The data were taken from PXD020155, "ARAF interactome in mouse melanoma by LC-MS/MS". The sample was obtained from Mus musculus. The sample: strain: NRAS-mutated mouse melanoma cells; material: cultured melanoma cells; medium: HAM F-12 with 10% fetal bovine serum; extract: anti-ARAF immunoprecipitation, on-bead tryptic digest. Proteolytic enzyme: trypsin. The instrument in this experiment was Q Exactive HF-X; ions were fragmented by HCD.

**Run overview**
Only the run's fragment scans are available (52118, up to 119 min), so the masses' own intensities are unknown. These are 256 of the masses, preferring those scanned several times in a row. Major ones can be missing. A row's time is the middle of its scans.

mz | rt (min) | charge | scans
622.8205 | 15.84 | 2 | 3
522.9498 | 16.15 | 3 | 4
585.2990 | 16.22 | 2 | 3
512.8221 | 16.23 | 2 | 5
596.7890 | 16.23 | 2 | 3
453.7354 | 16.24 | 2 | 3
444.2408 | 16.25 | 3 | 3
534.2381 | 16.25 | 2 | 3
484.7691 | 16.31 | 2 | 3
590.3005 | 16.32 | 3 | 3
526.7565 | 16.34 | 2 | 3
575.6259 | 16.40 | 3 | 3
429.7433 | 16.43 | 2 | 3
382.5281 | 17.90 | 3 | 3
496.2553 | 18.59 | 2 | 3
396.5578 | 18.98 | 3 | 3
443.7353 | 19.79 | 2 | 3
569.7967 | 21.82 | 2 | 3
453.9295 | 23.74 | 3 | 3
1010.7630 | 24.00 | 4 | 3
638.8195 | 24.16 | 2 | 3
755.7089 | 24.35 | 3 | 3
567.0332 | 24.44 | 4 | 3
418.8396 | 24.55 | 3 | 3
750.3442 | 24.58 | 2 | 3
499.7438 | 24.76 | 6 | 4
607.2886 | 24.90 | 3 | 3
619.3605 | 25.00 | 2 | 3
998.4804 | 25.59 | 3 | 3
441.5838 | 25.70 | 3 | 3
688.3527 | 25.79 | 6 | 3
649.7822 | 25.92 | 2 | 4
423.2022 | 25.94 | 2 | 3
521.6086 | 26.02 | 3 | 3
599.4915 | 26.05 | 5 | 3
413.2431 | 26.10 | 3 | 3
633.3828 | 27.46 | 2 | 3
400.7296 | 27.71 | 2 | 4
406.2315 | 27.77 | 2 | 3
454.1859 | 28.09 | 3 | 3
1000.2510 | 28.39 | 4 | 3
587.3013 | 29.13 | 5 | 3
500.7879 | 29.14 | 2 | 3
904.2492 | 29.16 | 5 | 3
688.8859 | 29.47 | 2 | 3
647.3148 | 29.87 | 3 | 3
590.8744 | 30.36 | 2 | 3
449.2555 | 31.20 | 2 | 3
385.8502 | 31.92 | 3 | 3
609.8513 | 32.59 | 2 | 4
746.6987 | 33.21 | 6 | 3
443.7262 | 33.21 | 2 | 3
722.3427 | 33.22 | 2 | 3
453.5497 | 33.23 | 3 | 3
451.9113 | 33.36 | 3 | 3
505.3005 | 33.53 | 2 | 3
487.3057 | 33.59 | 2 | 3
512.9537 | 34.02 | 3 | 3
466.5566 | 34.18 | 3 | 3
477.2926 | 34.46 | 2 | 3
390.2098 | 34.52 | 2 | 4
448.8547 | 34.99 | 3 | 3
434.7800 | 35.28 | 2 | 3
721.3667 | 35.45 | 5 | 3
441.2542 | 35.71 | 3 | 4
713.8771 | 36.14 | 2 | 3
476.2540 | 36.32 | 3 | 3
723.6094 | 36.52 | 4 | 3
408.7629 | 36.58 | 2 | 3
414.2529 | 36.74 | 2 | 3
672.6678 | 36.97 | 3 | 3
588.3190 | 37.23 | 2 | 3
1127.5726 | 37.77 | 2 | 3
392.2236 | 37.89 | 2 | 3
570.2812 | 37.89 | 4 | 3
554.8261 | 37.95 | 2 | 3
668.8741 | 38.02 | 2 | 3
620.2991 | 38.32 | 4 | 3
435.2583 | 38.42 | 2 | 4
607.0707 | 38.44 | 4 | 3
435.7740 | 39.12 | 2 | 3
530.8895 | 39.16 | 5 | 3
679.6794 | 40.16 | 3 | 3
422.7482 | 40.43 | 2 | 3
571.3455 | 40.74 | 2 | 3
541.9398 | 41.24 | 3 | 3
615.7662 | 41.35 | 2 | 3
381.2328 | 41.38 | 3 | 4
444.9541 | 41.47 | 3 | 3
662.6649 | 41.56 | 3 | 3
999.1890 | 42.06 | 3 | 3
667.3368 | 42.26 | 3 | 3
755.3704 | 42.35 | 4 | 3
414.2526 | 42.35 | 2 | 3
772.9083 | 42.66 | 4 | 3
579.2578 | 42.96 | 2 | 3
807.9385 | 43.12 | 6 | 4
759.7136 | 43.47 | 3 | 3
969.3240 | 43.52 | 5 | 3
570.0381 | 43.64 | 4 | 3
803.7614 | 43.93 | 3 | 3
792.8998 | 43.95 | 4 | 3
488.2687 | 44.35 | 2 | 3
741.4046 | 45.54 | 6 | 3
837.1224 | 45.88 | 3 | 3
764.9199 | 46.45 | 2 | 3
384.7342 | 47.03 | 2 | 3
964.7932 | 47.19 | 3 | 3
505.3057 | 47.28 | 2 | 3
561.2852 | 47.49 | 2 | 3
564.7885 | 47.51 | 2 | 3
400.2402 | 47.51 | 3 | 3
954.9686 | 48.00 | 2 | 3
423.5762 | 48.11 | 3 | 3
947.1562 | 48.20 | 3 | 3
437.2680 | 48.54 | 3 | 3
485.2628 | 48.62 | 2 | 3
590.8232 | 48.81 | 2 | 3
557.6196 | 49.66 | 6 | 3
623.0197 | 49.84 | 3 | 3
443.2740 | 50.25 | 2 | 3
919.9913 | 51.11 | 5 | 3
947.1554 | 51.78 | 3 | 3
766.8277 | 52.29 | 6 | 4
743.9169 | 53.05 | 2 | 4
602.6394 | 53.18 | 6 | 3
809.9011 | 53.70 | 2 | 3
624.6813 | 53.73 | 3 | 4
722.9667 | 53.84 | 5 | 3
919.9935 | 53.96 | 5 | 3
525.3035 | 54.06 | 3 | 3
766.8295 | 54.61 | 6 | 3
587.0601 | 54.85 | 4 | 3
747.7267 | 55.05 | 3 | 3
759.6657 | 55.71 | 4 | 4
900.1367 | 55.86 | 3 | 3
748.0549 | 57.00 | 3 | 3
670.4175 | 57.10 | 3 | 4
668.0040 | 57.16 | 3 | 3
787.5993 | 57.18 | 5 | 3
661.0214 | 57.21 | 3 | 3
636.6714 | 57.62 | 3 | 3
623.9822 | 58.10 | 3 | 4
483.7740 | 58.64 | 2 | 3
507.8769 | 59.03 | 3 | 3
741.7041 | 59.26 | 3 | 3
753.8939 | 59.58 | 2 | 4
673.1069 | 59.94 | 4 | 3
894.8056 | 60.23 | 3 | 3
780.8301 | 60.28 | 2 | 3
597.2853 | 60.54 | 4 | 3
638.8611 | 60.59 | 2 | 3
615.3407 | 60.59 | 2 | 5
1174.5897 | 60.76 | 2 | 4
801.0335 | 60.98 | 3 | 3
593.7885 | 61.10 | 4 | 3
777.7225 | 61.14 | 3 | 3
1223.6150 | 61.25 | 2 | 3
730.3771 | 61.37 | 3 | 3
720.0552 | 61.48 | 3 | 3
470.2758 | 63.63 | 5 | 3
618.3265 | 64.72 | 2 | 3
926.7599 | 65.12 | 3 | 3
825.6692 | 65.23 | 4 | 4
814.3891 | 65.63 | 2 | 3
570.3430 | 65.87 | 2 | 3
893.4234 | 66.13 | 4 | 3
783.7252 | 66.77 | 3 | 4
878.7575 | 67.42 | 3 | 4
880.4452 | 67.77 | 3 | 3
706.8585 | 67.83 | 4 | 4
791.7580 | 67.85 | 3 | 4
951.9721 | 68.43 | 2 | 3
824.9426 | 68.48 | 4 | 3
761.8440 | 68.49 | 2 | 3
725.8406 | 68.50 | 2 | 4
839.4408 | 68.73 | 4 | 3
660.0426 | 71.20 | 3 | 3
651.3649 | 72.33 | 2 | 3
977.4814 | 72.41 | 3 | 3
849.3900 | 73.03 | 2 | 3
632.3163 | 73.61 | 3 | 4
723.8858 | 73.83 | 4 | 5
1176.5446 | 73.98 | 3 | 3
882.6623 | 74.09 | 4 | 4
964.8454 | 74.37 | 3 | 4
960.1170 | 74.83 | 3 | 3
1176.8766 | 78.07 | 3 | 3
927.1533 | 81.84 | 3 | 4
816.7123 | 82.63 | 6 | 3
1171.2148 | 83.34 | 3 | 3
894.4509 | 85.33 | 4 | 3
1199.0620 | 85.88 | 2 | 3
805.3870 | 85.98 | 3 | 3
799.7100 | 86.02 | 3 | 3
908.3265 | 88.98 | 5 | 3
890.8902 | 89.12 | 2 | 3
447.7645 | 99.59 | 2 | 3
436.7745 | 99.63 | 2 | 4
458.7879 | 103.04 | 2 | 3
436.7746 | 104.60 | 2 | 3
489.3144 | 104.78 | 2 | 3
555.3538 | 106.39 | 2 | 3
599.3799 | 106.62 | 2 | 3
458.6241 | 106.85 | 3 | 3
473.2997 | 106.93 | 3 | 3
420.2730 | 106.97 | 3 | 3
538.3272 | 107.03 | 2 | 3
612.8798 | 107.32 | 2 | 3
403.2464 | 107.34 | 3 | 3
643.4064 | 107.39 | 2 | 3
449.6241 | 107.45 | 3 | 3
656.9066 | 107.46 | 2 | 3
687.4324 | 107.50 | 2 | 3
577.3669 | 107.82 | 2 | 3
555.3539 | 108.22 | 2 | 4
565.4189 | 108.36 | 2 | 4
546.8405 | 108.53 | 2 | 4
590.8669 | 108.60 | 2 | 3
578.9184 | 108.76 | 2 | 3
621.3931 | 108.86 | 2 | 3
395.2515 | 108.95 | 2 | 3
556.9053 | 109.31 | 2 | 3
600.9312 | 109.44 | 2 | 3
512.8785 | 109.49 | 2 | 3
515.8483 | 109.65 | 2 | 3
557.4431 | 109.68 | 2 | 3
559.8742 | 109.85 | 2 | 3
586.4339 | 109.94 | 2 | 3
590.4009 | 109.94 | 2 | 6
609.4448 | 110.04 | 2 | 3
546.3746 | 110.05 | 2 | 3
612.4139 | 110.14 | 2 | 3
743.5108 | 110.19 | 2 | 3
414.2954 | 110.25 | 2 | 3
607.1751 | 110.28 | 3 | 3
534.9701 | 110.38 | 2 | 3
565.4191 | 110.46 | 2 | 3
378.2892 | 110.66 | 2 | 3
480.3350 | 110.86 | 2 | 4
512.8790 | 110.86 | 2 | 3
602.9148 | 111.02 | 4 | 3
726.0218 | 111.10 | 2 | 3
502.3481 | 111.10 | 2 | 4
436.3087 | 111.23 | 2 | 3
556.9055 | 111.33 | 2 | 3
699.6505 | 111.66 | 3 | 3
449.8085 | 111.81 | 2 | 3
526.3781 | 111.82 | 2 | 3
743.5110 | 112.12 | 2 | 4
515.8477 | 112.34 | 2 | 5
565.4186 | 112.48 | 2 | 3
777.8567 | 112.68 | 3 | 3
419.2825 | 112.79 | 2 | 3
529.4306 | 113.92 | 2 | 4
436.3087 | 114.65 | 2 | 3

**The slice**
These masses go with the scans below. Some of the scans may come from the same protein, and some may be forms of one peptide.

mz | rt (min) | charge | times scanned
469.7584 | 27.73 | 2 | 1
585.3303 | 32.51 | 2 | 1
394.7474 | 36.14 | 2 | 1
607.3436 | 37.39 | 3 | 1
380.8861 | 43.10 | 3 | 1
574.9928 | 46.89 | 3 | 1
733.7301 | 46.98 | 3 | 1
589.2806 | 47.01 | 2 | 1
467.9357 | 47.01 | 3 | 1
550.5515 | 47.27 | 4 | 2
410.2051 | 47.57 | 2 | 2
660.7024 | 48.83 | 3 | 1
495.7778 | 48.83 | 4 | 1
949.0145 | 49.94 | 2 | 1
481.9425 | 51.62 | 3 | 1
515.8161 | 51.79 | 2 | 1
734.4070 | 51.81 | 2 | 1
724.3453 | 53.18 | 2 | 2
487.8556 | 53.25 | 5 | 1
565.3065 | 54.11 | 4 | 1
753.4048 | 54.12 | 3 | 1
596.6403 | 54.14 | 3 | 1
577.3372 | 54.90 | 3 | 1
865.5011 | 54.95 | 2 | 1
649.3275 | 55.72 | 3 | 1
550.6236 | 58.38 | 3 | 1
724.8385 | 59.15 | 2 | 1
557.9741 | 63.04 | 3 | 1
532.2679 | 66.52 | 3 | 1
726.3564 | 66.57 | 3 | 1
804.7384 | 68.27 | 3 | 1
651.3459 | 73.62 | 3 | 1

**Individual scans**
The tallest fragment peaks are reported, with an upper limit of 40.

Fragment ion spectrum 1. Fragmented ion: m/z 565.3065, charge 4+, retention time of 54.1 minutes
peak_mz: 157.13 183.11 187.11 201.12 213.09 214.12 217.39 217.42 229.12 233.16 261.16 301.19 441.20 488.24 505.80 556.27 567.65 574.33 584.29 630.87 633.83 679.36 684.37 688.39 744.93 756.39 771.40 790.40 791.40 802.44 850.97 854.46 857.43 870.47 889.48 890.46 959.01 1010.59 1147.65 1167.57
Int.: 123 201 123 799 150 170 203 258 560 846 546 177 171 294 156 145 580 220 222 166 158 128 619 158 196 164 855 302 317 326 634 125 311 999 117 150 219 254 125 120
Best hit: LDIDTPDIDIHGPEGKLKGPK - 99%
Source protein: AHNAK nucleoprotein (Ahnak, E9Q616)
Explained peaks: a2 = 201.12 | b2 = 229.12 | y3 = 301.19 | PDID internal = 441.20 | y10++ = 505.80 | y16+++ = 567.65 | y11++ = 574.33 | y12++ = 630.87 | y13++ = 688.39 | y14++ = 744.93 | y15++ = 802.44 | y16++ = 850.97 | y18++ = 959.01 | y10 = 1010.59 | y11 = 1147.65

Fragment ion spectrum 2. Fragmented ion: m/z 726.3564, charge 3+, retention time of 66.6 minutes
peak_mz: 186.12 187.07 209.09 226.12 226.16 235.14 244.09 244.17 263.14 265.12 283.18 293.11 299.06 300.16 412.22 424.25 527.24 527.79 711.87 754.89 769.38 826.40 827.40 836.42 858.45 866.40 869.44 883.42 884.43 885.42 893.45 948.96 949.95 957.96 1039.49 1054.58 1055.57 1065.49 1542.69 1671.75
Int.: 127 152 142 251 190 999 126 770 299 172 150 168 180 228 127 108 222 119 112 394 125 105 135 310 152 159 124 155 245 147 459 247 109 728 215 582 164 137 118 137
Best hit: VYENYSFEELRFASPTPK - 90%
Source protein: E3 ubiquitin-protein ligase MYCBP2 (Mycbp2, Q7TPH6)
Explained peaks: y2-H2O = 226.16 | a2 = 235.14 | EN internal = 244.09 | y2 = 244.17 | b2 = 263.14 | YE-CO internal = 265.12 | YE internal = 293.11 | y4-H2O = 424.25 | y13++ = 754.89 | y14++ = 836.42 | y15-H2O++ = 884.43 | y15++ = 893.45 | y16-H2O++ = 948.96 | y16++ = 957.96 | y17++ = 1039.49

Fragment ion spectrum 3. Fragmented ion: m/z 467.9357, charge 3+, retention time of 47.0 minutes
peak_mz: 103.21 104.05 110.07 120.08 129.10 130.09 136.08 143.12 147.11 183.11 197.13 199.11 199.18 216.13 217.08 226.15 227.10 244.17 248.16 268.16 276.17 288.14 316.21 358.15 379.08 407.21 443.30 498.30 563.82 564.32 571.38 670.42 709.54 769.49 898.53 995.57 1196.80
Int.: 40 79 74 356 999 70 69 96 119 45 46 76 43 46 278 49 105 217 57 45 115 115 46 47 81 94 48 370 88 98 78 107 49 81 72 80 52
Best hit: FKMPEVNIKAPK - 99%
Source protein: AHNAK nucleoprotein (Ahnak, E9Q616)
Explained peaks: imm(M) = 104.05 | imm(F) = 120.08 | y1-H2O = 129.10 | y1-NH3 = 130.09 | y1 = 147.11 | PE-CO internal = 199.11 | y2-H2O = 226.15 | PE internal = 227.10 | y2 = 244.17 | b2 = 276.17 | b3 = 407.21 | y4 = 443.30 | y9++ = 498.30 | y10++ = 563.82 | y10++ isotope = 564.32 | y6 = 670.42 | y7 = 769.49 | y8 = 898.53 | y9 = 995.57

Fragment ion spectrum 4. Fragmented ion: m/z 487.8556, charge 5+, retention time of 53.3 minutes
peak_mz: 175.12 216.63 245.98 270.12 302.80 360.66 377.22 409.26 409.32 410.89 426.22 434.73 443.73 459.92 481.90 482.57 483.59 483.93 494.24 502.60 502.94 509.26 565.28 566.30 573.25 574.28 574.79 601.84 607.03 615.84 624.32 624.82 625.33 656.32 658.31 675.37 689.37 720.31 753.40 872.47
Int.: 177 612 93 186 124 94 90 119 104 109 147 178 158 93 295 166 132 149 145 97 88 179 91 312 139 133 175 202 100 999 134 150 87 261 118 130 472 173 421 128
Best hit: HRLEDGRGPLVFAGPIFM[Oxidation]NHR - 90%
Source protein: E3 ubiquitin-protein ligase MYCBP2 (Mycbp2, Q7TPH6)
Explained peaks: y1 = 175.12 | y5++ = 360.66 | b11+++ = 410.89 | y3 = 426.22 | b12+++ = 459.92 | b13+++ = 483.59 | b13+++ isotope = 483.93 | y8++ = 494.24 | b14+++ = 502.60 | y4-CH4SO = 509.26 | b10++ = 566.30 | y4 = 573.25 | b11++ = 615.84 | y5-CH4SO = 656.32 | b12++ = 689.37 | y5 = 720.31 | b14++ = 753.40

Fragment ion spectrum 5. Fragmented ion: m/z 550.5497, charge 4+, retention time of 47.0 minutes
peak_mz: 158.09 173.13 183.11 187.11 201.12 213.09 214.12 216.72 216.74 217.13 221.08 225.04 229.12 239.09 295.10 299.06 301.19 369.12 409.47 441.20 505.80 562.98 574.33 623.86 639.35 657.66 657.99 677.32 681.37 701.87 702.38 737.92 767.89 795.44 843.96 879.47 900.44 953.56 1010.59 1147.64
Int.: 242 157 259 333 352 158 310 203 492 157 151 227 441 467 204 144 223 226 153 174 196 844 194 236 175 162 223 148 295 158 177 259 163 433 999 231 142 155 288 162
Best hit: LDVNAPDIDVHGPEGKLKGPK - 99%
Source protein: AHNAK nucleoprotein (Ahnak, E9Q616)
Explained peaks: a2 = 201.12 | PD internal = 213.09 | VN internal = 214.12 | b2 = 229.12 | y3 = 301.19 | PDID internal = 441.20 | y10++ = 505.80 | y16+++ = 562.98 | y11++ = 574.33 | y12++ = 623.86 | PDIDVH internal = 677.32 | y13++ = 681.37 | y14++ = 737.92 | y15++ = 795.44 | y16++ = 843.96 | y17++ = 879.47 | y9 = 953.56 | y10 = 1010.59 | y11 = 1147.64

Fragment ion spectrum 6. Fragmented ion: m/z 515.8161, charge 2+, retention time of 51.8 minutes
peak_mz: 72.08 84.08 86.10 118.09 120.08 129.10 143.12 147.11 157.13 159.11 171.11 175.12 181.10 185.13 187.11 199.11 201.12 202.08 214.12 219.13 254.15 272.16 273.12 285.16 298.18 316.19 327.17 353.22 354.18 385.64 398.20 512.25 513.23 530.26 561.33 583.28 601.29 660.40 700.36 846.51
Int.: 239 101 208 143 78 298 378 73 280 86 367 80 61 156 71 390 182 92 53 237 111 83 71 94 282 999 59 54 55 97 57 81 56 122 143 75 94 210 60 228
Best hit: ALSVVSTVVR - 99%
Source protein: E3 ubiquitin-protein ligase MYCBP2 (Mycbp2, Q7TPH6)
Explained peaks: imm(V) = 72.08 | imm(L/I) = 86.10 | a2 = 157.13 | y1 = 175.12 | b2 = 185.13 | b3-H2O = 254.15 | b3 = 272.16 | b4-H2O = 353.22 | y5 = 561.33 | y6 = 660.40 | y8 = 846.51

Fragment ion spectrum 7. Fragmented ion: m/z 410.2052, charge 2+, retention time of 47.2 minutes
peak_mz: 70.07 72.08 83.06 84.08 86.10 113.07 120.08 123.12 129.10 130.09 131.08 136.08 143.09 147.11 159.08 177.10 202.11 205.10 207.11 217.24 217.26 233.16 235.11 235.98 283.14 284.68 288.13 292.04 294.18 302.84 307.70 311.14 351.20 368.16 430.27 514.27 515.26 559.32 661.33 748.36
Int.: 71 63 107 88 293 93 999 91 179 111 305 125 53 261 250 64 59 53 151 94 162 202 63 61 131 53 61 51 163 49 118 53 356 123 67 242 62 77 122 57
Best hit: ASFYGFK - 99%
Source protein: E3 ubiquitin-protein ligase MYCBP2 (Mycbp2, Q7TPH6)
Explained peaks: imm(K-NH3) = 84.08 | imm(F) = 120.08 | y1-H2O = 129.10 | y1-NH3 = 130.09 | a2 = 131.08 | imm(Y) = 136.08 | y1 = 147.11 | b2 = 159.08 | GF-CO internal = 177.10 | GF internal = 205.10 | SF-CO internal = 207.11 | SF internal = 235.11 | FY-CO internal = 283.14 | b3-H2O = 288.13 | y2 = 294.18 | FY internal = 311.14 | y3 = 351.20 | FYG internal = 368.16 | y4 = 514.27 | y5 = 661.33 | y6 = 748.36

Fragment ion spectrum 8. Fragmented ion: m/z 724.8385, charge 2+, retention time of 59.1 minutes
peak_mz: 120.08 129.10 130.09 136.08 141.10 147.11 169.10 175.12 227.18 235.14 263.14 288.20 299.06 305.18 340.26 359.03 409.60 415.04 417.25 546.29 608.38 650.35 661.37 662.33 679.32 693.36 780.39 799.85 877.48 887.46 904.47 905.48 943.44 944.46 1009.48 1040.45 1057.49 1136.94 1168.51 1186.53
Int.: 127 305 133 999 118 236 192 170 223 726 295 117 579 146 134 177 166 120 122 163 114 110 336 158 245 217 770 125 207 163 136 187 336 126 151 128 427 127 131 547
Best hit: VYENYSFEELR - 99%
Source protein: E3 ubiquitin-protein ligase MYCBP2 (Mycbp2, Q7TPH6)
Explained peaks: imm(F) = 120.08 | imm(Y) = 136.08 | y1 = 175.12 | a2 = 235.14 | b2 = 263.14 | y2 = 288.20 | y3 = 417.25 | y4 = 546.29 | y5 = 693.36 | y6 = 780.39 | y7 = 943.44 | y8-NH3 = 1040.45 | y8 = 1057.49 | y9-H2O = 1168.51 | y9 = 1186.53

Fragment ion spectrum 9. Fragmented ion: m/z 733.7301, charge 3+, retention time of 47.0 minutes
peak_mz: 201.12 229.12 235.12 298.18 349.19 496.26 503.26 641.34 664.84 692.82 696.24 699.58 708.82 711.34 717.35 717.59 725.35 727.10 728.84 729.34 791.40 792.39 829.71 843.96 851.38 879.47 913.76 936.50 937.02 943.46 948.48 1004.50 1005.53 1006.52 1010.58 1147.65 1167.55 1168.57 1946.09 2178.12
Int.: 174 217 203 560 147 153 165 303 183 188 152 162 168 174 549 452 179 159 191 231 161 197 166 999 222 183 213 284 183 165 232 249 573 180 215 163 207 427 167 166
The same neutral mass as scan 5, in a different charge state and at about the same time. Recurring here: that scan's b2, y10, y11, y16++ and y17++.
Best hit: LDVNAPDIDVHGPEGKLKGPK - 90%
Source protein: AHNAK nucleoprotein (Ahnak, E9Q616)
Explained peaks: a2 = 201.12 | b2 = 229.12 | b7 = 725.35 | y16++ = 843.96 | y17++ = 879.47 | y18++ = 936.50 | y10 = 1010.58 | y11 = 1147.65

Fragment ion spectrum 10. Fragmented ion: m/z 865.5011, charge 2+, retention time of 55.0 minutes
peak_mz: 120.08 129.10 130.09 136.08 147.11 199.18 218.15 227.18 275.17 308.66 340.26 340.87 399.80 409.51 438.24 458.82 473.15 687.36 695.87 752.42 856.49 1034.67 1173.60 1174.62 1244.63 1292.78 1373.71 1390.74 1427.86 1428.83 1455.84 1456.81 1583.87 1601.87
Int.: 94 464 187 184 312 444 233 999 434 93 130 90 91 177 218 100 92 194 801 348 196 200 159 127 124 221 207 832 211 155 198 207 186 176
Best hit: LLIPVRTIQNSGYGAK - 90%
Source protein: E3 ubiquitin-protein ligase MYCBP2 (Mycbp2, Q7TPH6)
Explained peaks: y1-H2O = 129.10 | y1-NH3 = 130.09 | imm(Y) = 136.08 | y1 = 147.11 | a2 = 199.18 | y2 = 218.15 | b2 = 227.18 | y3 = 275.17 | b3 = 340.26 | y4 = 438.24 | y13-NH3++ = 687.36 | y13++ = 695.87 | y14++ = 752.42 | prec-H2O++ = 856.49 | b9 = 1034.67 | b12 = 1292.78 | y13-NH3 = 1373.71 | y13 = 1390.74 | b13 = 1455.84 | b15 = 1583.87

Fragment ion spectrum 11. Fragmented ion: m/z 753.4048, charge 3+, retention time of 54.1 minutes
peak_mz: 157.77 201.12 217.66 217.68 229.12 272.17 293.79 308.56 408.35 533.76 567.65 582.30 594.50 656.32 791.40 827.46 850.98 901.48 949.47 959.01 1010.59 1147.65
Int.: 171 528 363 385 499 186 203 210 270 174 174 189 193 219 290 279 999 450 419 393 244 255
The same neutral mass as scan 1, in a different charge state and at about the same time. The peaks in common include scan 1's b2, y10, y11, y16++ and y18++.
Best hit: LDIDTPDIDIHGPEGKLKGPK - 90%
Source protein: AHNAK nucleoprotein (Ahnak, E9Q616)
Explained peaks: a2 = 201.12 | b2 = 229.12 | y16++ = 850.98 | y17++ = 901.48 | y18++ = 959.01 | y10 = 1010.59 | y11 = 1147.65

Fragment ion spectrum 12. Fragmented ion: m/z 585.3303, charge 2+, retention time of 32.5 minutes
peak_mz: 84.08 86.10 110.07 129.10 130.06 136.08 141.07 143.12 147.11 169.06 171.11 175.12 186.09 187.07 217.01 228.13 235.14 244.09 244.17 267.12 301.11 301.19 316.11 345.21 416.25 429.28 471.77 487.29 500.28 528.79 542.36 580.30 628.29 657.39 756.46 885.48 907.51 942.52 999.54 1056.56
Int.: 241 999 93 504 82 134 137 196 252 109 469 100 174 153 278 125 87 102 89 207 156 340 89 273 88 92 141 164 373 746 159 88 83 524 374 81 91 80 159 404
Best hit: LGGGEVDLKGPK - 99%
Source protein: AHNAK nucleoprotein (Ahnak, E9Q616)
Explained peaks: imm(K-NH3) = 84.08 | imm(L/I) = 86.10 | y1-H2O = 129.10 | a2 = 143.12 | y1 = 147.11 | GE-H2O internal = 169.06 | b2 = 171.11 | GE internal = 187.07 | b3 = 228.13 | GGE internal = 244.09 | y2 = 244.17 | GGGE internal = 301.11 | y3 = 301.19 | y4 = 429.28 | y9++ = 471.77 | y10++ = 500.28 | y11++ = 528.79 | y5 = 542.36 | b7 = 628.29 | y6 = 657.39 | y7 = 756.46 | y9 = 942.52 | y10 = 999.54 | y11 = 1056.56

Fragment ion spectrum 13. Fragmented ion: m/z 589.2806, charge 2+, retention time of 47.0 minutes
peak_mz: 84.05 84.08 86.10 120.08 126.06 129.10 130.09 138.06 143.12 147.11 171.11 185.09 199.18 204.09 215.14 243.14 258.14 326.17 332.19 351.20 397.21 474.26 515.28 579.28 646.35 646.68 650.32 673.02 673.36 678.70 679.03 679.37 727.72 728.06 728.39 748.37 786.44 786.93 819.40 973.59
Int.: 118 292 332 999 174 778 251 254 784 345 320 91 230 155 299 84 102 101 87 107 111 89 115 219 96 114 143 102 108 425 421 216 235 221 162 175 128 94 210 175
Compared with scan 7, this peptide measures about 358.15 Da heavier. The peaks in common include scan 7's y1, y3 and y6.
Best hit: DDKASFYGFK - 99%
Source protein: E3 ubiquitin-protein ligase MYCBP2 (Mycbp2, Q7TPH6)
Explained peaks: imm(K-NH3) = 84.08 | imm(F) = 120.08 | y1-H2O = 129.10 | y1-NH3 = 130.09 | y1 = 147.11 | y3 = 351.20 | y8++ = 474.26 | y6 = 748.37 | y7 = 819.40

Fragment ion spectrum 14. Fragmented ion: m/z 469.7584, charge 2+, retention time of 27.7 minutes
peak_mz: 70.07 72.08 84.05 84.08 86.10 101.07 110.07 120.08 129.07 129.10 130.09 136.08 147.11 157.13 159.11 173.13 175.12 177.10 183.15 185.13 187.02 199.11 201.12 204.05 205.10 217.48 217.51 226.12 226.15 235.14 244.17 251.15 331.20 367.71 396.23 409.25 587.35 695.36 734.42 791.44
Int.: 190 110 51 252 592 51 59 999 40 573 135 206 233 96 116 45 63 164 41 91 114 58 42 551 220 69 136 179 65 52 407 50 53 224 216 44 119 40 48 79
Best hit: FGFGAKSPK - 99%
Source protein: AHNAK nucleoprotein (Ahnak, E9Q616)
Explained peaks: imm(P) = 70.07 | imm(K-NH3) = 84.08 | GA-CO internal = 101.07 | imm(F) = 120.08 | GA internal = 129.07 | y1-H2O = 129.10 | y1-NH3 = 130.09 | y1 = 147.11 | a2 = 177.10 | b2 = 205.10 | y2-H2O = 226.15 | y2 = 244.17 | y3 = 331.20 | y7++ = 367.71 | y8++ = 396.23 | y6 = 587.35 | b7 = 695.36 | y7 = 734.42 | y8 = 791.44

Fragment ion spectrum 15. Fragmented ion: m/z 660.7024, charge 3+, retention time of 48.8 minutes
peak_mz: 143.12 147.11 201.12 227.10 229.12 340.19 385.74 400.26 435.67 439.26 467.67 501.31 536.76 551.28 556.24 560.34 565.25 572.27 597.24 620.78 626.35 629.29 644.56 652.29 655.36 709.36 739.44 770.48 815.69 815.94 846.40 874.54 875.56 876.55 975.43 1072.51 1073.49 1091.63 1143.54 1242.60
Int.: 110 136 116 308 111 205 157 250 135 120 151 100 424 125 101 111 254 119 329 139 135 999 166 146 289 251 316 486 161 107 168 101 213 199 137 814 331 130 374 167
Best hit: QGGPSAGKWVELPITKSPK - 60%
Source protein: E3 ubiquitin-protein ligase MYCBP2 (Mycbp2, Q7TPH6), if the peptide is right
Explained peaks: y1 = 147.11 | y7++ = 385.74 | y5 = 560.34 | y7 = 770.48
Another precursor seems to contribute: GIKTPEIVAPESAHAAFDK, 3+, precursor 661.02. Ions: b4 = 400.26 | y5 = 551.28 | b6 = 626.35 | b7 = 739.44 | y10 = 1072.51 | y11 = 1143.54

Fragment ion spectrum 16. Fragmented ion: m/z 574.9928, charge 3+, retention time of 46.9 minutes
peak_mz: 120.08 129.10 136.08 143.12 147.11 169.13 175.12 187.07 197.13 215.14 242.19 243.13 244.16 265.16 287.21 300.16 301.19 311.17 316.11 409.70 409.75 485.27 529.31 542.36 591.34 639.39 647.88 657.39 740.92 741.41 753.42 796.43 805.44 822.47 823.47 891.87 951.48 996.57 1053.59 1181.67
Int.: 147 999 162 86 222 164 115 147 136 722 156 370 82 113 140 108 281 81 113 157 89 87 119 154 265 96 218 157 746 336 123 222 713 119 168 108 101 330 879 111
Best hit: IEGELKGPELDLKGPK - 99%
Source protein: AHNAK nucleoprotein (Ahnak, E9Q616)
Explained peaks: y1-H2O = 129.10 | y1 = 147.11 | EG internal = 187.07 | a2 = 215.14 | LK internal = 242.19 | b2 = 243.13 | y2 = 244.16 | b3 = 300.16 | y3 = 301.19 | EGE internal = 316.11 | y5 = 542.36 | y11++ = 591.34 | y6-H2O = 639.39 | y12++ = 647.88 | y6 = 657.39 | y14++ = 740.92 | y15-H2O++ = 796.43 | y15++ = 805.44 | y9 = 996.57 | y10 = 1053.59 | y11 = 1181.67

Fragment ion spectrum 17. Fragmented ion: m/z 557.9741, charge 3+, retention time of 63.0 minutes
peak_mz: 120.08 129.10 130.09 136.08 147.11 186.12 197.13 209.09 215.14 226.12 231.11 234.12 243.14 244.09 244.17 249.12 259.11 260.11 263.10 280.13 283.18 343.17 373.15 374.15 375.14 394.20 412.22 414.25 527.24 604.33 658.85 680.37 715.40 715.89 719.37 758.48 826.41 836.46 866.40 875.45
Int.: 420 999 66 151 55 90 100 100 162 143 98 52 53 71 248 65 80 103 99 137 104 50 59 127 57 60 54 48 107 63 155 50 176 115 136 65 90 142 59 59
Best hit: ELIGREVGVDVNFPK - 99%
Source protein: AHNAK nucleoprotein (Ahnak, E9Q616)
Explained peaks: imm(F) = 120.08 | y1-H2O = 129.10 | y1-NH3 = 130.09 | y1 = 147.11 | a2 = 215.14 | b2 = 243.14 | y2 = 244.17 | y5 = 604.33 | y12++ = 658.85 | b6-H2O = 680.37 | y13++ = 715.40 | y6 = 719.37 | b8-H2O = 836.46 | y8 = 875.45

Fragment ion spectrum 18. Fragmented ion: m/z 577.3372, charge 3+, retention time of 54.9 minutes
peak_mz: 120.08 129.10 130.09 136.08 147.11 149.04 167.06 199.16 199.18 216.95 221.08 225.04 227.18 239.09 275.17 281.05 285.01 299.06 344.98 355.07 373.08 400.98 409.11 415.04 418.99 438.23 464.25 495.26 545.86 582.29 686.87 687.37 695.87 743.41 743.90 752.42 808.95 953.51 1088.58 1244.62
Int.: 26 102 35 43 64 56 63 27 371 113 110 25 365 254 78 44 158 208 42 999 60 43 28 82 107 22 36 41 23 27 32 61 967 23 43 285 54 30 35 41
The same neutral mass as scan 10, at another charge and at about the same time. Recurring here: that scan's b2, y1, y3, y4, y13++ and y14++.
Best hit: LLIPVRTIQNSGYGAK - 99%
Source protein: E3 ubiquitin-protein ligase MYCBP2 (Mycbp2, Q7TPH6)
Explained peaks: y1-H2O = 129.10 | y1-NH3 = 130.09 | imm(Y) = 136.08 | y1 = 147.11 | a2 = 199.18 | b2 = 227.18 | y3 = 275.17 | y4 = 438.23 | y13+++ = 464.25 | y5 = 495.26 | y6 = 582.29 | y13-H2O++ = 686.87 | y13-NH3++ = 687.37 | y13++ = 695.87 | y14-H2O++ = 743.41 | y14-NH3++ = 743.90 | y14++ = 752.42 | y15++ = 808.95

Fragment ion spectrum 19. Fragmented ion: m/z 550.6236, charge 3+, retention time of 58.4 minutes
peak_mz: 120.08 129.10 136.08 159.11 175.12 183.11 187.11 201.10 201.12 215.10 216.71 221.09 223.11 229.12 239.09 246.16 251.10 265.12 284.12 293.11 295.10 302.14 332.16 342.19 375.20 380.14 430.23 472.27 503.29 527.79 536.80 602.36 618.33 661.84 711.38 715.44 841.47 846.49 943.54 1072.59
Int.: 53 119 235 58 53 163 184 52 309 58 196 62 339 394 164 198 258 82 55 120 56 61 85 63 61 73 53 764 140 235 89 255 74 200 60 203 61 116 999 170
Best hit: LDVSYEPMIVKEAR - 99%
Source protein: E3 ubiquitin-protein ligase MYCBP2 (Mycbp2, Q7TPH6)
Explained peaks: imm(Y) = 136.08 | VS-CO internal = 159.11 | y1 = 175.12 | VS internal = 187.11 | a2 = 201.12 | DV internal = 215.10 | SY-CO internal = 223.11 | b2 = 229.12 | y2 = 246.16 | SY internal = 251.10 | YE-CO internal = 265.12 | DVS-H2O internal = 284.12 | YE internal = 293.11 | DVS internal = 302.14 | PMI internal = 342.19 | y3 = 375.20 | SYE internal = 380.14 | y8++ = 472.27 | y4 = 503.29 | y9-H2O++ = 527.79 | y9++ = 536.80 | y5 = 602.36 | y10++ = 618.33 | y11++ = 661.84 | y12++ = 711.38 | y6 = 715.44 | y7 = 846.49 | y8 = 943.54 | y9 = 1072.59

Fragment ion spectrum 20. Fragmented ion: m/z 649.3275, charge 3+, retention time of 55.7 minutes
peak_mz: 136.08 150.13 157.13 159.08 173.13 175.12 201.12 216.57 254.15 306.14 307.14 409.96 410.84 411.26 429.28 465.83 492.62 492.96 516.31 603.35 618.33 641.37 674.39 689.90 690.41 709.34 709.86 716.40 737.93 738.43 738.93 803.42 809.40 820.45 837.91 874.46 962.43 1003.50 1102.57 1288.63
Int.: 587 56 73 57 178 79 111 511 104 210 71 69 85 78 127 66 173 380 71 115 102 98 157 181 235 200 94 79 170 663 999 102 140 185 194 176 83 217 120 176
Best hit: ASLGSLEGEVEAEASSPKGK - 99%
Source protein: AHNAK nucleoprotein (Ahnak, E9Q616)
Explained peaks: b2 = 159.08 | b3-H2O = 254.15 | y4 = 429.28 | y5 = 516.31 | y6 = 603.35 | y7 = 674.39 | y14++ = 709.34 | y8 = 803.42 | y16++ = 809.40 | y17++ = 837.91 | y9 = 874.46 | y10 = 1003.50 | y11 = 1102.57 | y13 = 1288.63

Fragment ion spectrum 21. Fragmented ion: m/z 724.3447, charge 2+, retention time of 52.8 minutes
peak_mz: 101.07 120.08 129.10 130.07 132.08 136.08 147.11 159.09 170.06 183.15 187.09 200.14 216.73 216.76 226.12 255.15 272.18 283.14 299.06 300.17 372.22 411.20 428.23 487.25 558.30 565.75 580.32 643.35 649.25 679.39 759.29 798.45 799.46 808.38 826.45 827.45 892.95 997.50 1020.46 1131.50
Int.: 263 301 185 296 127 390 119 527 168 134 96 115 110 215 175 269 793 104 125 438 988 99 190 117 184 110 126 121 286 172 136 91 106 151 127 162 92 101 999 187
Best hit: WLQPDSYADPQK - 99%
Source protein: E3 ubiquitin-protein ligase MYCBP2 (Mycbp2, Q7TPH6)
Explained peaks: imm(Q) = 101.07 | y1-H2O = 129.10 | imm(Y) = 136.08 | y1 = 147.11 | imm(W) = 159.09 | QP internal = 226.12 | a2 = 272.18 | b2 = 300.17 | y3 = 372.22 | b3-NH3 = 411.20 | b3 = 428.23 | y4 = 487.25 | y5 = 558.30 | y10-H2O++ = 565.75 | PDSYAD internal = 649.25 | y7 = 808.38 | y9 = 1020.46 | y10-NH3 = 1131.50

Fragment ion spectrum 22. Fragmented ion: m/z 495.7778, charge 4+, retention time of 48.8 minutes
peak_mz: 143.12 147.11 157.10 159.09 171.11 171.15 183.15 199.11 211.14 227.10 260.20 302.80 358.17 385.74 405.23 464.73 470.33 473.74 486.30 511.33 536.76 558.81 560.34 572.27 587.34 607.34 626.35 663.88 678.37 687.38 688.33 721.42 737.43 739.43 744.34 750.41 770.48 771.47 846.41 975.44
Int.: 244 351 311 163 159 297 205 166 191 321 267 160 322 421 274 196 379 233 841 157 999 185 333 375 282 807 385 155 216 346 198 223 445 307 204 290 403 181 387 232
Best hit: QGGPSAGKWVELPITKSPK - 60%
Source protein: E3 ubiquitin-protein ligase MYCBP2 (Mycbp2, Q7TPH6), if the peptide is right
Explained peaks: y1 = 147.11 | y3-H2O++ = 157.10 | imm(W) = 159.09 | y7++ = 385.74 | y5 = 560.34 | y7 = 770.48
Another precursor seems to contribute: LQRLPEYTPRTL, 3+, precursor 496.28. Ions: y4 = 486.30 | b4 = 511.33 | b6 = 737.43 | y6 = 750.41

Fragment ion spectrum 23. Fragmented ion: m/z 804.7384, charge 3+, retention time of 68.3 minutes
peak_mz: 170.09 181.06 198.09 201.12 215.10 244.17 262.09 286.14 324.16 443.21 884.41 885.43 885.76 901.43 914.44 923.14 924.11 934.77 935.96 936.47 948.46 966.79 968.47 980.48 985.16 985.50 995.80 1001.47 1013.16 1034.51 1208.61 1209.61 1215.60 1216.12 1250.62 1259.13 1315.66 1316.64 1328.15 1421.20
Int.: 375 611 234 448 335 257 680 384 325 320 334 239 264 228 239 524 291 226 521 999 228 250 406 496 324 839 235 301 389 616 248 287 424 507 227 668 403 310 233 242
Best hit: VDIDVPDVDVHGPDWHLKMPK - 90%
Source protein: AHNAK nucleoprotein (Ahnak, E9Q616)
Explained peaks: b2 = 215.10 | y2 = 244.17 | b4 = 443.21 | y16++ = 935.96 | y16++ isotope = 936.47 | b9 = 968.47 | y17++ = 985.50 | y18-NH3++ = 1034.51 | y10 = 1208.61 | y10 isotope = 1209.61

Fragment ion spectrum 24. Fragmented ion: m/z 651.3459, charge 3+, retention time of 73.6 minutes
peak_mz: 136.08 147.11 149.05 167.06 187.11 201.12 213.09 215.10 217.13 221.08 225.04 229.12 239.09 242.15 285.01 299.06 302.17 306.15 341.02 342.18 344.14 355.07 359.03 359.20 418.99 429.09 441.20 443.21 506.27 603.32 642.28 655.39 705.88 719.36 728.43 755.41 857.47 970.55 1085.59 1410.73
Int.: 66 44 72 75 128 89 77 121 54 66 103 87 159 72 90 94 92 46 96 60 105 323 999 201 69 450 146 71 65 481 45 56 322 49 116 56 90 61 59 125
Best hit: VDIDVPDLDIEGPEGKLK - 90%
Source protein: AHNAK nucleoprotein (Ahnak, E9Q616)
Explained peaks: y1 = 147.11 | a2 = 187.11 | b2 = 215.10 | DID internal = 344.14 | PDLD internal = 441.20 | b4 = 443.21 | y13++ = 705.88 | y7 = 728.43 | y14++ = 755.41 | y8 = 857.47 | y9 = 970.55 | y10 = 1085.59 | y13 = 1410.73

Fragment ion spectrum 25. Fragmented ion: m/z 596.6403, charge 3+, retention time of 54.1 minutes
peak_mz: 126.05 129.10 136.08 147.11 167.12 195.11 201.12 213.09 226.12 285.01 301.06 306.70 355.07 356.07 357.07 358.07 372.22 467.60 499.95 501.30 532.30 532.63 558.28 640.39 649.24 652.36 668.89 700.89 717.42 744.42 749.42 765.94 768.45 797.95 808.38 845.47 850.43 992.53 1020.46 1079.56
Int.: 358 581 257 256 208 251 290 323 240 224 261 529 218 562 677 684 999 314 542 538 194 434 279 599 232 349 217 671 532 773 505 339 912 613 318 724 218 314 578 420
Relative to scan 21, the neutral mass is about 340.22 Da heavier. Shared peaks include that scan's y1, y3, y7 and y9. Moved by the same mass: that scan's b2 to 640.39 (b5 here), b3 to 768.45 (b6 here).
Best hit: LARWLQPDSYADPQK - 90%
Source protein: E3 ubiquitin-protein ligase MYCBP2 (Mycbp2, Q7TPH6)
Explained peaks: y1-H2O = 129.10 | imm(Y) = 136.08 | y1 = 147.11 | b2-H2O = 167.12 | y3 = 372.22 | y5 = 558.28 | b5 = 640.39 | PDSYAD internal = 649.24 | b6 = 768.45 | y7 = 808.38 | y9 = 1020.46

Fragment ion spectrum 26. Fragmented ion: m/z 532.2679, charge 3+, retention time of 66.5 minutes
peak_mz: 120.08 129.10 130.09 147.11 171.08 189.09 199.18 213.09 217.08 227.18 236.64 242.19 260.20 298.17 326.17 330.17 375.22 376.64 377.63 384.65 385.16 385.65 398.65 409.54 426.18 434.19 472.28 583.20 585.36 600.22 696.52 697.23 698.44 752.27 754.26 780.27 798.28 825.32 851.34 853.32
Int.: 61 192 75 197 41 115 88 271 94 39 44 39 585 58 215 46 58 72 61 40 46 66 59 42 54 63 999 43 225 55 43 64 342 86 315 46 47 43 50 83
Best hit: SENVENTVIIPDIK, carrying an aluminium ion in place of three protons (+23.958 Da) at an undetermined site - 90%
Source protein: E3 ubiquitin-protein ligase MYCBP2 (Mycbp2, Q7TPH6)
Explained peaks: y1-H2O = 129.10 | y1-NH3 = 130.09 | y1 = 147.11 | a2 = 189.09 | II-CO internal = 199.18 | PD internal = 213.09 | b2 = 217.08 | II internal = 227.18 | y4++ = 236.64 | y2-H2O = 242.19 | y2 = 260.20 | IPD internal = 326.17 | y3 = 375.22 | y4 = 472.28 | b5 = 583.20 | y5 = 585.36 | b6 = 697.23 | y6 = 698.44 | b7-H2O = 780.27 | b7 = 798.28

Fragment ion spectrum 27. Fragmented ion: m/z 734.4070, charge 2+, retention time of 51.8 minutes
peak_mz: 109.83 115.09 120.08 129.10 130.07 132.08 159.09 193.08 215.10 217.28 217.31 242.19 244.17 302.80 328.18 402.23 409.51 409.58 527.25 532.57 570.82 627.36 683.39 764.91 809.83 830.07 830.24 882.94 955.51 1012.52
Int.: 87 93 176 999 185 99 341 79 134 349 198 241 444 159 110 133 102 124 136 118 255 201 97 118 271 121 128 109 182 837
Best hit: VDLKGPEVDISAPK - 90%
Source protein: AHNAK nucleoprotein (Ahnak, E9Q616)
Explained peaks: y1-H2O = 129.10 | b2 = 215.10 | y2 = 244.17 | b3 = 328.18 | y4 = 402.23 | y11++ = 570.82 | y12++ = 627.36 | y9 = 955.51 | y10 = 1012.52

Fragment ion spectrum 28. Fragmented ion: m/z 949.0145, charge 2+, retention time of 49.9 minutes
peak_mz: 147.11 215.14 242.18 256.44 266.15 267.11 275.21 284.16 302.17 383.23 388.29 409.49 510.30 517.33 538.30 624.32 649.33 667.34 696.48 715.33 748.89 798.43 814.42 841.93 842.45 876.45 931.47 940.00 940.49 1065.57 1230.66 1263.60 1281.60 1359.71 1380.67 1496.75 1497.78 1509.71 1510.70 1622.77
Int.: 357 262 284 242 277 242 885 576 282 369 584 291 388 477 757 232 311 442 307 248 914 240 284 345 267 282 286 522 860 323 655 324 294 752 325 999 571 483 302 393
Best hit: LTSVHENLNSWVELKK - 99%
Source protein: E3 ubiquitin-protein ligase MYCBP2 (Mycbp2, Q7TPH6)
Explained peaks: y1 = 147.11 | b2 = 215.14 | LK internal = 242.18 | HE internal = 267.11 | y2 = 275.21 | b3-H2O = 284.16 | b3 = 302.17 | b4-H2O = 383.23 | y3 = 388.29 | a5 = 510.30 | y4 = 517.33 | b5 = 538.30 | b6-H2O = 649.33 | b6 = 667.34 | y12++ = 748.89 | y13++ = 798.43 | y14++ = 841.93 | b8-H2O = 876.45 | prec-H2O++ = 940.00 | prec-NH3++ = 940.49 | y10 = 1230.66 | b11-H2O = 1263.60 | b11 = 1281.60 | y11 = 1359.71 | b12 = 1380.67 | y12 = 1496.75 | b13 = 1509.71

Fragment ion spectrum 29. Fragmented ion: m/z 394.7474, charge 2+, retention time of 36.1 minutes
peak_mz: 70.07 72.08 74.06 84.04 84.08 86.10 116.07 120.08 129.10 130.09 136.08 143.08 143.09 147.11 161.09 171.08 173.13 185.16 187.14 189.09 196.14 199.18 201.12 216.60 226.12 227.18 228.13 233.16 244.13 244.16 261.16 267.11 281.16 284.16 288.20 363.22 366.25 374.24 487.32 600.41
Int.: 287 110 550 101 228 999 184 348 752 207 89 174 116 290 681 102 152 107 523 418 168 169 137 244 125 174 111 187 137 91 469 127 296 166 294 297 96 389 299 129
Best hit: TSLILNK - 99%
Source protein: E3 ubiquitin-protein ligase MYCBP2 (Mycbp2, Q7TPH6)
Explained peaks: a1 = 74.06 | imm(K-NH3) = 84.08 | imm(L/I) = 86.10 | y1-H2O = 129.10 | y1-NH3 = 130.09 | y1 = 147.11 | a2 = 161.09 | b2-H2O = 171.08 | SL-CO internal = 173.13 | b2 = 189.09 | LI-CO internal = 199.18 | SL internal = 201.12 | LI internal = 227.18 | LN internal = 228.13 | y2-NH3 = 244.13 | y4++ = 244.16 | y2 = 261.16 | b3-H2O = 284.16 | y3 = 374.24 | y4 = 487.32 | y5 = 600.41

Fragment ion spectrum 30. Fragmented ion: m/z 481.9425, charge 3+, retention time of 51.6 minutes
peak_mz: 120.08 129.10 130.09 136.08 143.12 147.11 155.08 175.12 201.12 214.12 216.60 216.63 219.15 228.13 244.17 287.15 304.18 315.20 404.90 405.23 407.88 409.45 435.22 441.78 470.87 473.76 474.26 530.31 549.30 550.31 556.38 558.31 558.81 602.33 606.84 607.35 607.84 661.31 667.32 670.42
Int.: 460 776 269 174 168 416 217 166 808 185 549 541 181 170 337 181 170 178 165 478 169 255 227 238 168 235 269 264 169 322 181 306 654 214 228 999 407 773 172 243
Best hit: FRMPEINIKAPK - 99%
Source protein: AHNAK nucleoprotein (Ahnak, E9Q616)
Explained peaks: imm(F) = 120.08 | y1-H2O = 129.10 | y1-NH3 = 130.09 | y1 = 147.11 | y2 = 244.17 | b2-NH3 = 287.15 | b2 = 304.18 | y3 = 315.20 | b3 = 435.22 | y5 = 556.38 | b5 = 661.31 | y6 = 670.42

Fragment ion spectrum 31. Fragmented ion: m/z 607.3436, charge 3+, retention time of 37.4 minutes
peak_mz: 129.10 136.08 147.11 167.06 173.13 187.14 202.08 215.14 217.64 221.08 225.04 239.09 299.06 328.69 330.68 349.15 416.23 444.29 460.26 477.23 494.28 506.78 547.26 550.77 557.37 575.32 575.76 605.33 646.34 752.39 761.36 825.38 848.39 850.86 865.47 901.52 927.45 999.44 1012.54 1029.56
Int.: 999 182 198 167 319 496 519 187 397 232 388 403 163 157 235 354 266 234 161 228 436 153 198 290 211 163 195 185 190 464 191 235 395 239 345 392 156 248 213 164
Best hit: IRSHPSLQSEQIGIVR - 90%
Source protein: E3 ubiquitin-protein ligase MYCBP2 (Mycbp2, Q7TPH6)
Explained peaks: b6-H2O++ = 330.68 | y4 = 444.29 | b8++ = 460.26 | b4 = 494.28 | y9-NH3++ = 506.78 | y5 = 557.37 | y8 = 901.52 | y9-NH3 = 1012.54 | y9 = 1029.56
Another precursor seems to contribute: SNFLFKGDGTK, 2+, precursor 607.31. Ions: y1 = 147.11 | b2 = 202.08 | b3 = 349.15 | y6 = 605.33 | y7 = 752.39 | y8 = 865.47

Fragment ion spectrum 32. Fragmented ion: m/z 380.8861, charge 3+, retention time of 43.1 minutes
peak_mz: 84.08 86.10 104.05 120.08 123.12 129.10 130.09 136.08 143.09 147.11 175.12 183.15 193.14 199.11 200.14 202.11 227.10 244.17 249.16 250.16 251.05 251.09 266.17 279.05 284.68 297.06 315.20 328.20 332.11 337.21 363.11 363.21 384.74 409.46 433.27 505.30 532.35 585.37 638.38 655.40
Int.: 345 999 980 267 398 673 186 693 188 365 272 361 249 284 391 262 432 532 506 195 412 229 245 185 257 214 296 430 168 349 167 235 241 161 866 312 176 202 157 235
Compared with scan 30, this peptide measures about 303.17 Da lighter. Recurring here: that scan's y1, y2 and y3.
Best hit: MPEINIKAPK - 90%
Source protein: AHNAK nucleoprotein (Ahnak, E9Q616)
Explained peaks: imm(K-NH3) = 84.08 | imm(L/I) = 86.10 | imm(M) = 104.05 | y1-H2O = 129.10 | y1-NH3 = 130.09 | y1 = 147.11 | y2 = 244.17 | y3 = 315.20 | y9+++ = 337.21 | y9++ = 505.30

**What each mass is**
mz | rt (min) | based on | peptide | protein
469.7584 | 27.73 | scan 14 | FGFGAKSPK | Ahnak
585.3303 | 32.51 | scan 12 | LGGGEVDLKGPK | Ahnak
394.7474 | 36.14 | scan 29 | TSLILNK | Mycbp2
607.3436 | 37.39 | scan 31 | IRSHPSLQSEQIGIVR | Mycbp2
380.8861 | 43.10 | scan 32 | MPEINIKAPK | Ahnak
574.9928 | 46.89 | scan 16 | IEGELKGPELDLKGPK | Ahnak
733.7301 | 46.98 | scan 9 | LDVNAPDIDVHGPEGKLKGPK | Ahnak
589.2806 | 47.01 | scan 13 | DDKASFYGFK | Mycbp2
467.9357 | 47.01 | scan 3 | FKMPEVNIKAPK | Ahnak
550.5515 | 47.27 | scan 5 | LDVNAPDIDVHGPEGKLKGPK | Ahnak
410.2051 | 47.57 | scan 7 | ASFYGFK | Mycbp2
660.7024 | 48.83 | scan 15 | QGGPSAGKWVELPITKSPK (uncertain) | Mycbp2, if the peptide is right
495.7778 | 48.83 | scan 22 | QGGPSAGKWVELPITKSPK (uncertain) | Mycbp2, if the peptide is right
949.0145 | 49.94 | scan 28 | LTSVHENLNSWVELKK | Mycbp2
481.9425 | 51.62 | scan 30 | FRMPEINIKAPK | Ahnak
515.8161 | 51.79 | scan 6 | ALSVVSTVVR | Mycbp2
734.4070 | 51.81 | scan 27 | VDLKGPEVDISAPK | Ahnak
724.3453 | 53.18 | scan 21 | WLQPDSYADPQK | Mycbp2
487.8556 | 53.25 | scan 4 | HRLEDGRGPLVFAGPIFM[Oxidation]NHR | Mycbp2
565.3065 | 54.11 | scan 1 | LDIDTPDIDIHGPEGKLKGPK | Ahnak
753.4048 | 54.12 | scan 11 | LDIDTPDIDIHGPEGKLKGPK | Ahnak
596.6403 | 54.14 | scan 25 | LARWLQPDSYADPQK | Mycbp2
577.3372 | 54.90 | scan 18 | LLIPVRTIQNSGYGAK | Mycbp2
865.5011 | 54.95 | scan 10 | LLIPVRTIQNSGYGAK | Mycbp2
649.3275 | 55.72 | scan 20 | ASLGSLEGEVEAEASSPKGK | Ahnak
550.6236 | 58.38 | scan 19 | LDVSYEPMIVKEAR | Mycbp2
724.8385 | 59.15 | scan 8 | VYENYSFEELR | Mycbp2
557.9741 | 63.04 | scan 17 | ELIGREVGVDVNFPK | Ahnak
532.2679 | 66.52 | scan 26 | SENVENTVIIPDIK and an aluminium ion in place of three protons (+23.958 Da), position not fixed by the fragments | Mycbp2
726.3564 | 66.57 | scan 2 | VYENYSFEELRFASPTPK | Mycbp2
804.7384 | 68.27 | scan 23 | VDIDVPDVDVHGPDWHLKMPK | Ahnak
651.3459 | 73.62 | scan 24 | VDIDVPDLDIEGPEGKLK | Ahnak

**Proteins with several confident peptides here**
- Scans 1, 3, 5, 9, 11, 12, 14, 16, 17, 20, 23, 24, 27, 30 and 32: 13 peptides of AHNAK nucleoprotein (Ahnak, E9Q616). These scans cover residues 1860-1877, 2321-2336, 2606-2626, 2935-2946, 2988-3008, 3055-3068, 4338-4358, 4615-4626, 4715-4726, 4760-4768, 5445-5459 and 5521-5540 of its 5656 residues.
- Scans 2, 4, 6, 7, 8, 10, 13, 18, 19, 21, 25, 26, 28, 29 and 31: 14 peptides of E3 ubiquitin-protein ligase MYCBP2 (Mycbp2, Q7TPH6). These scans cover residues 127-140, 870-890, 1906-1915, 2064-2095, 2127-2136, 2252-2273, 2351-2364, 2373-2390 and 2476-2491 of its 4749 residues. Scans 15 and 22 may belong here too.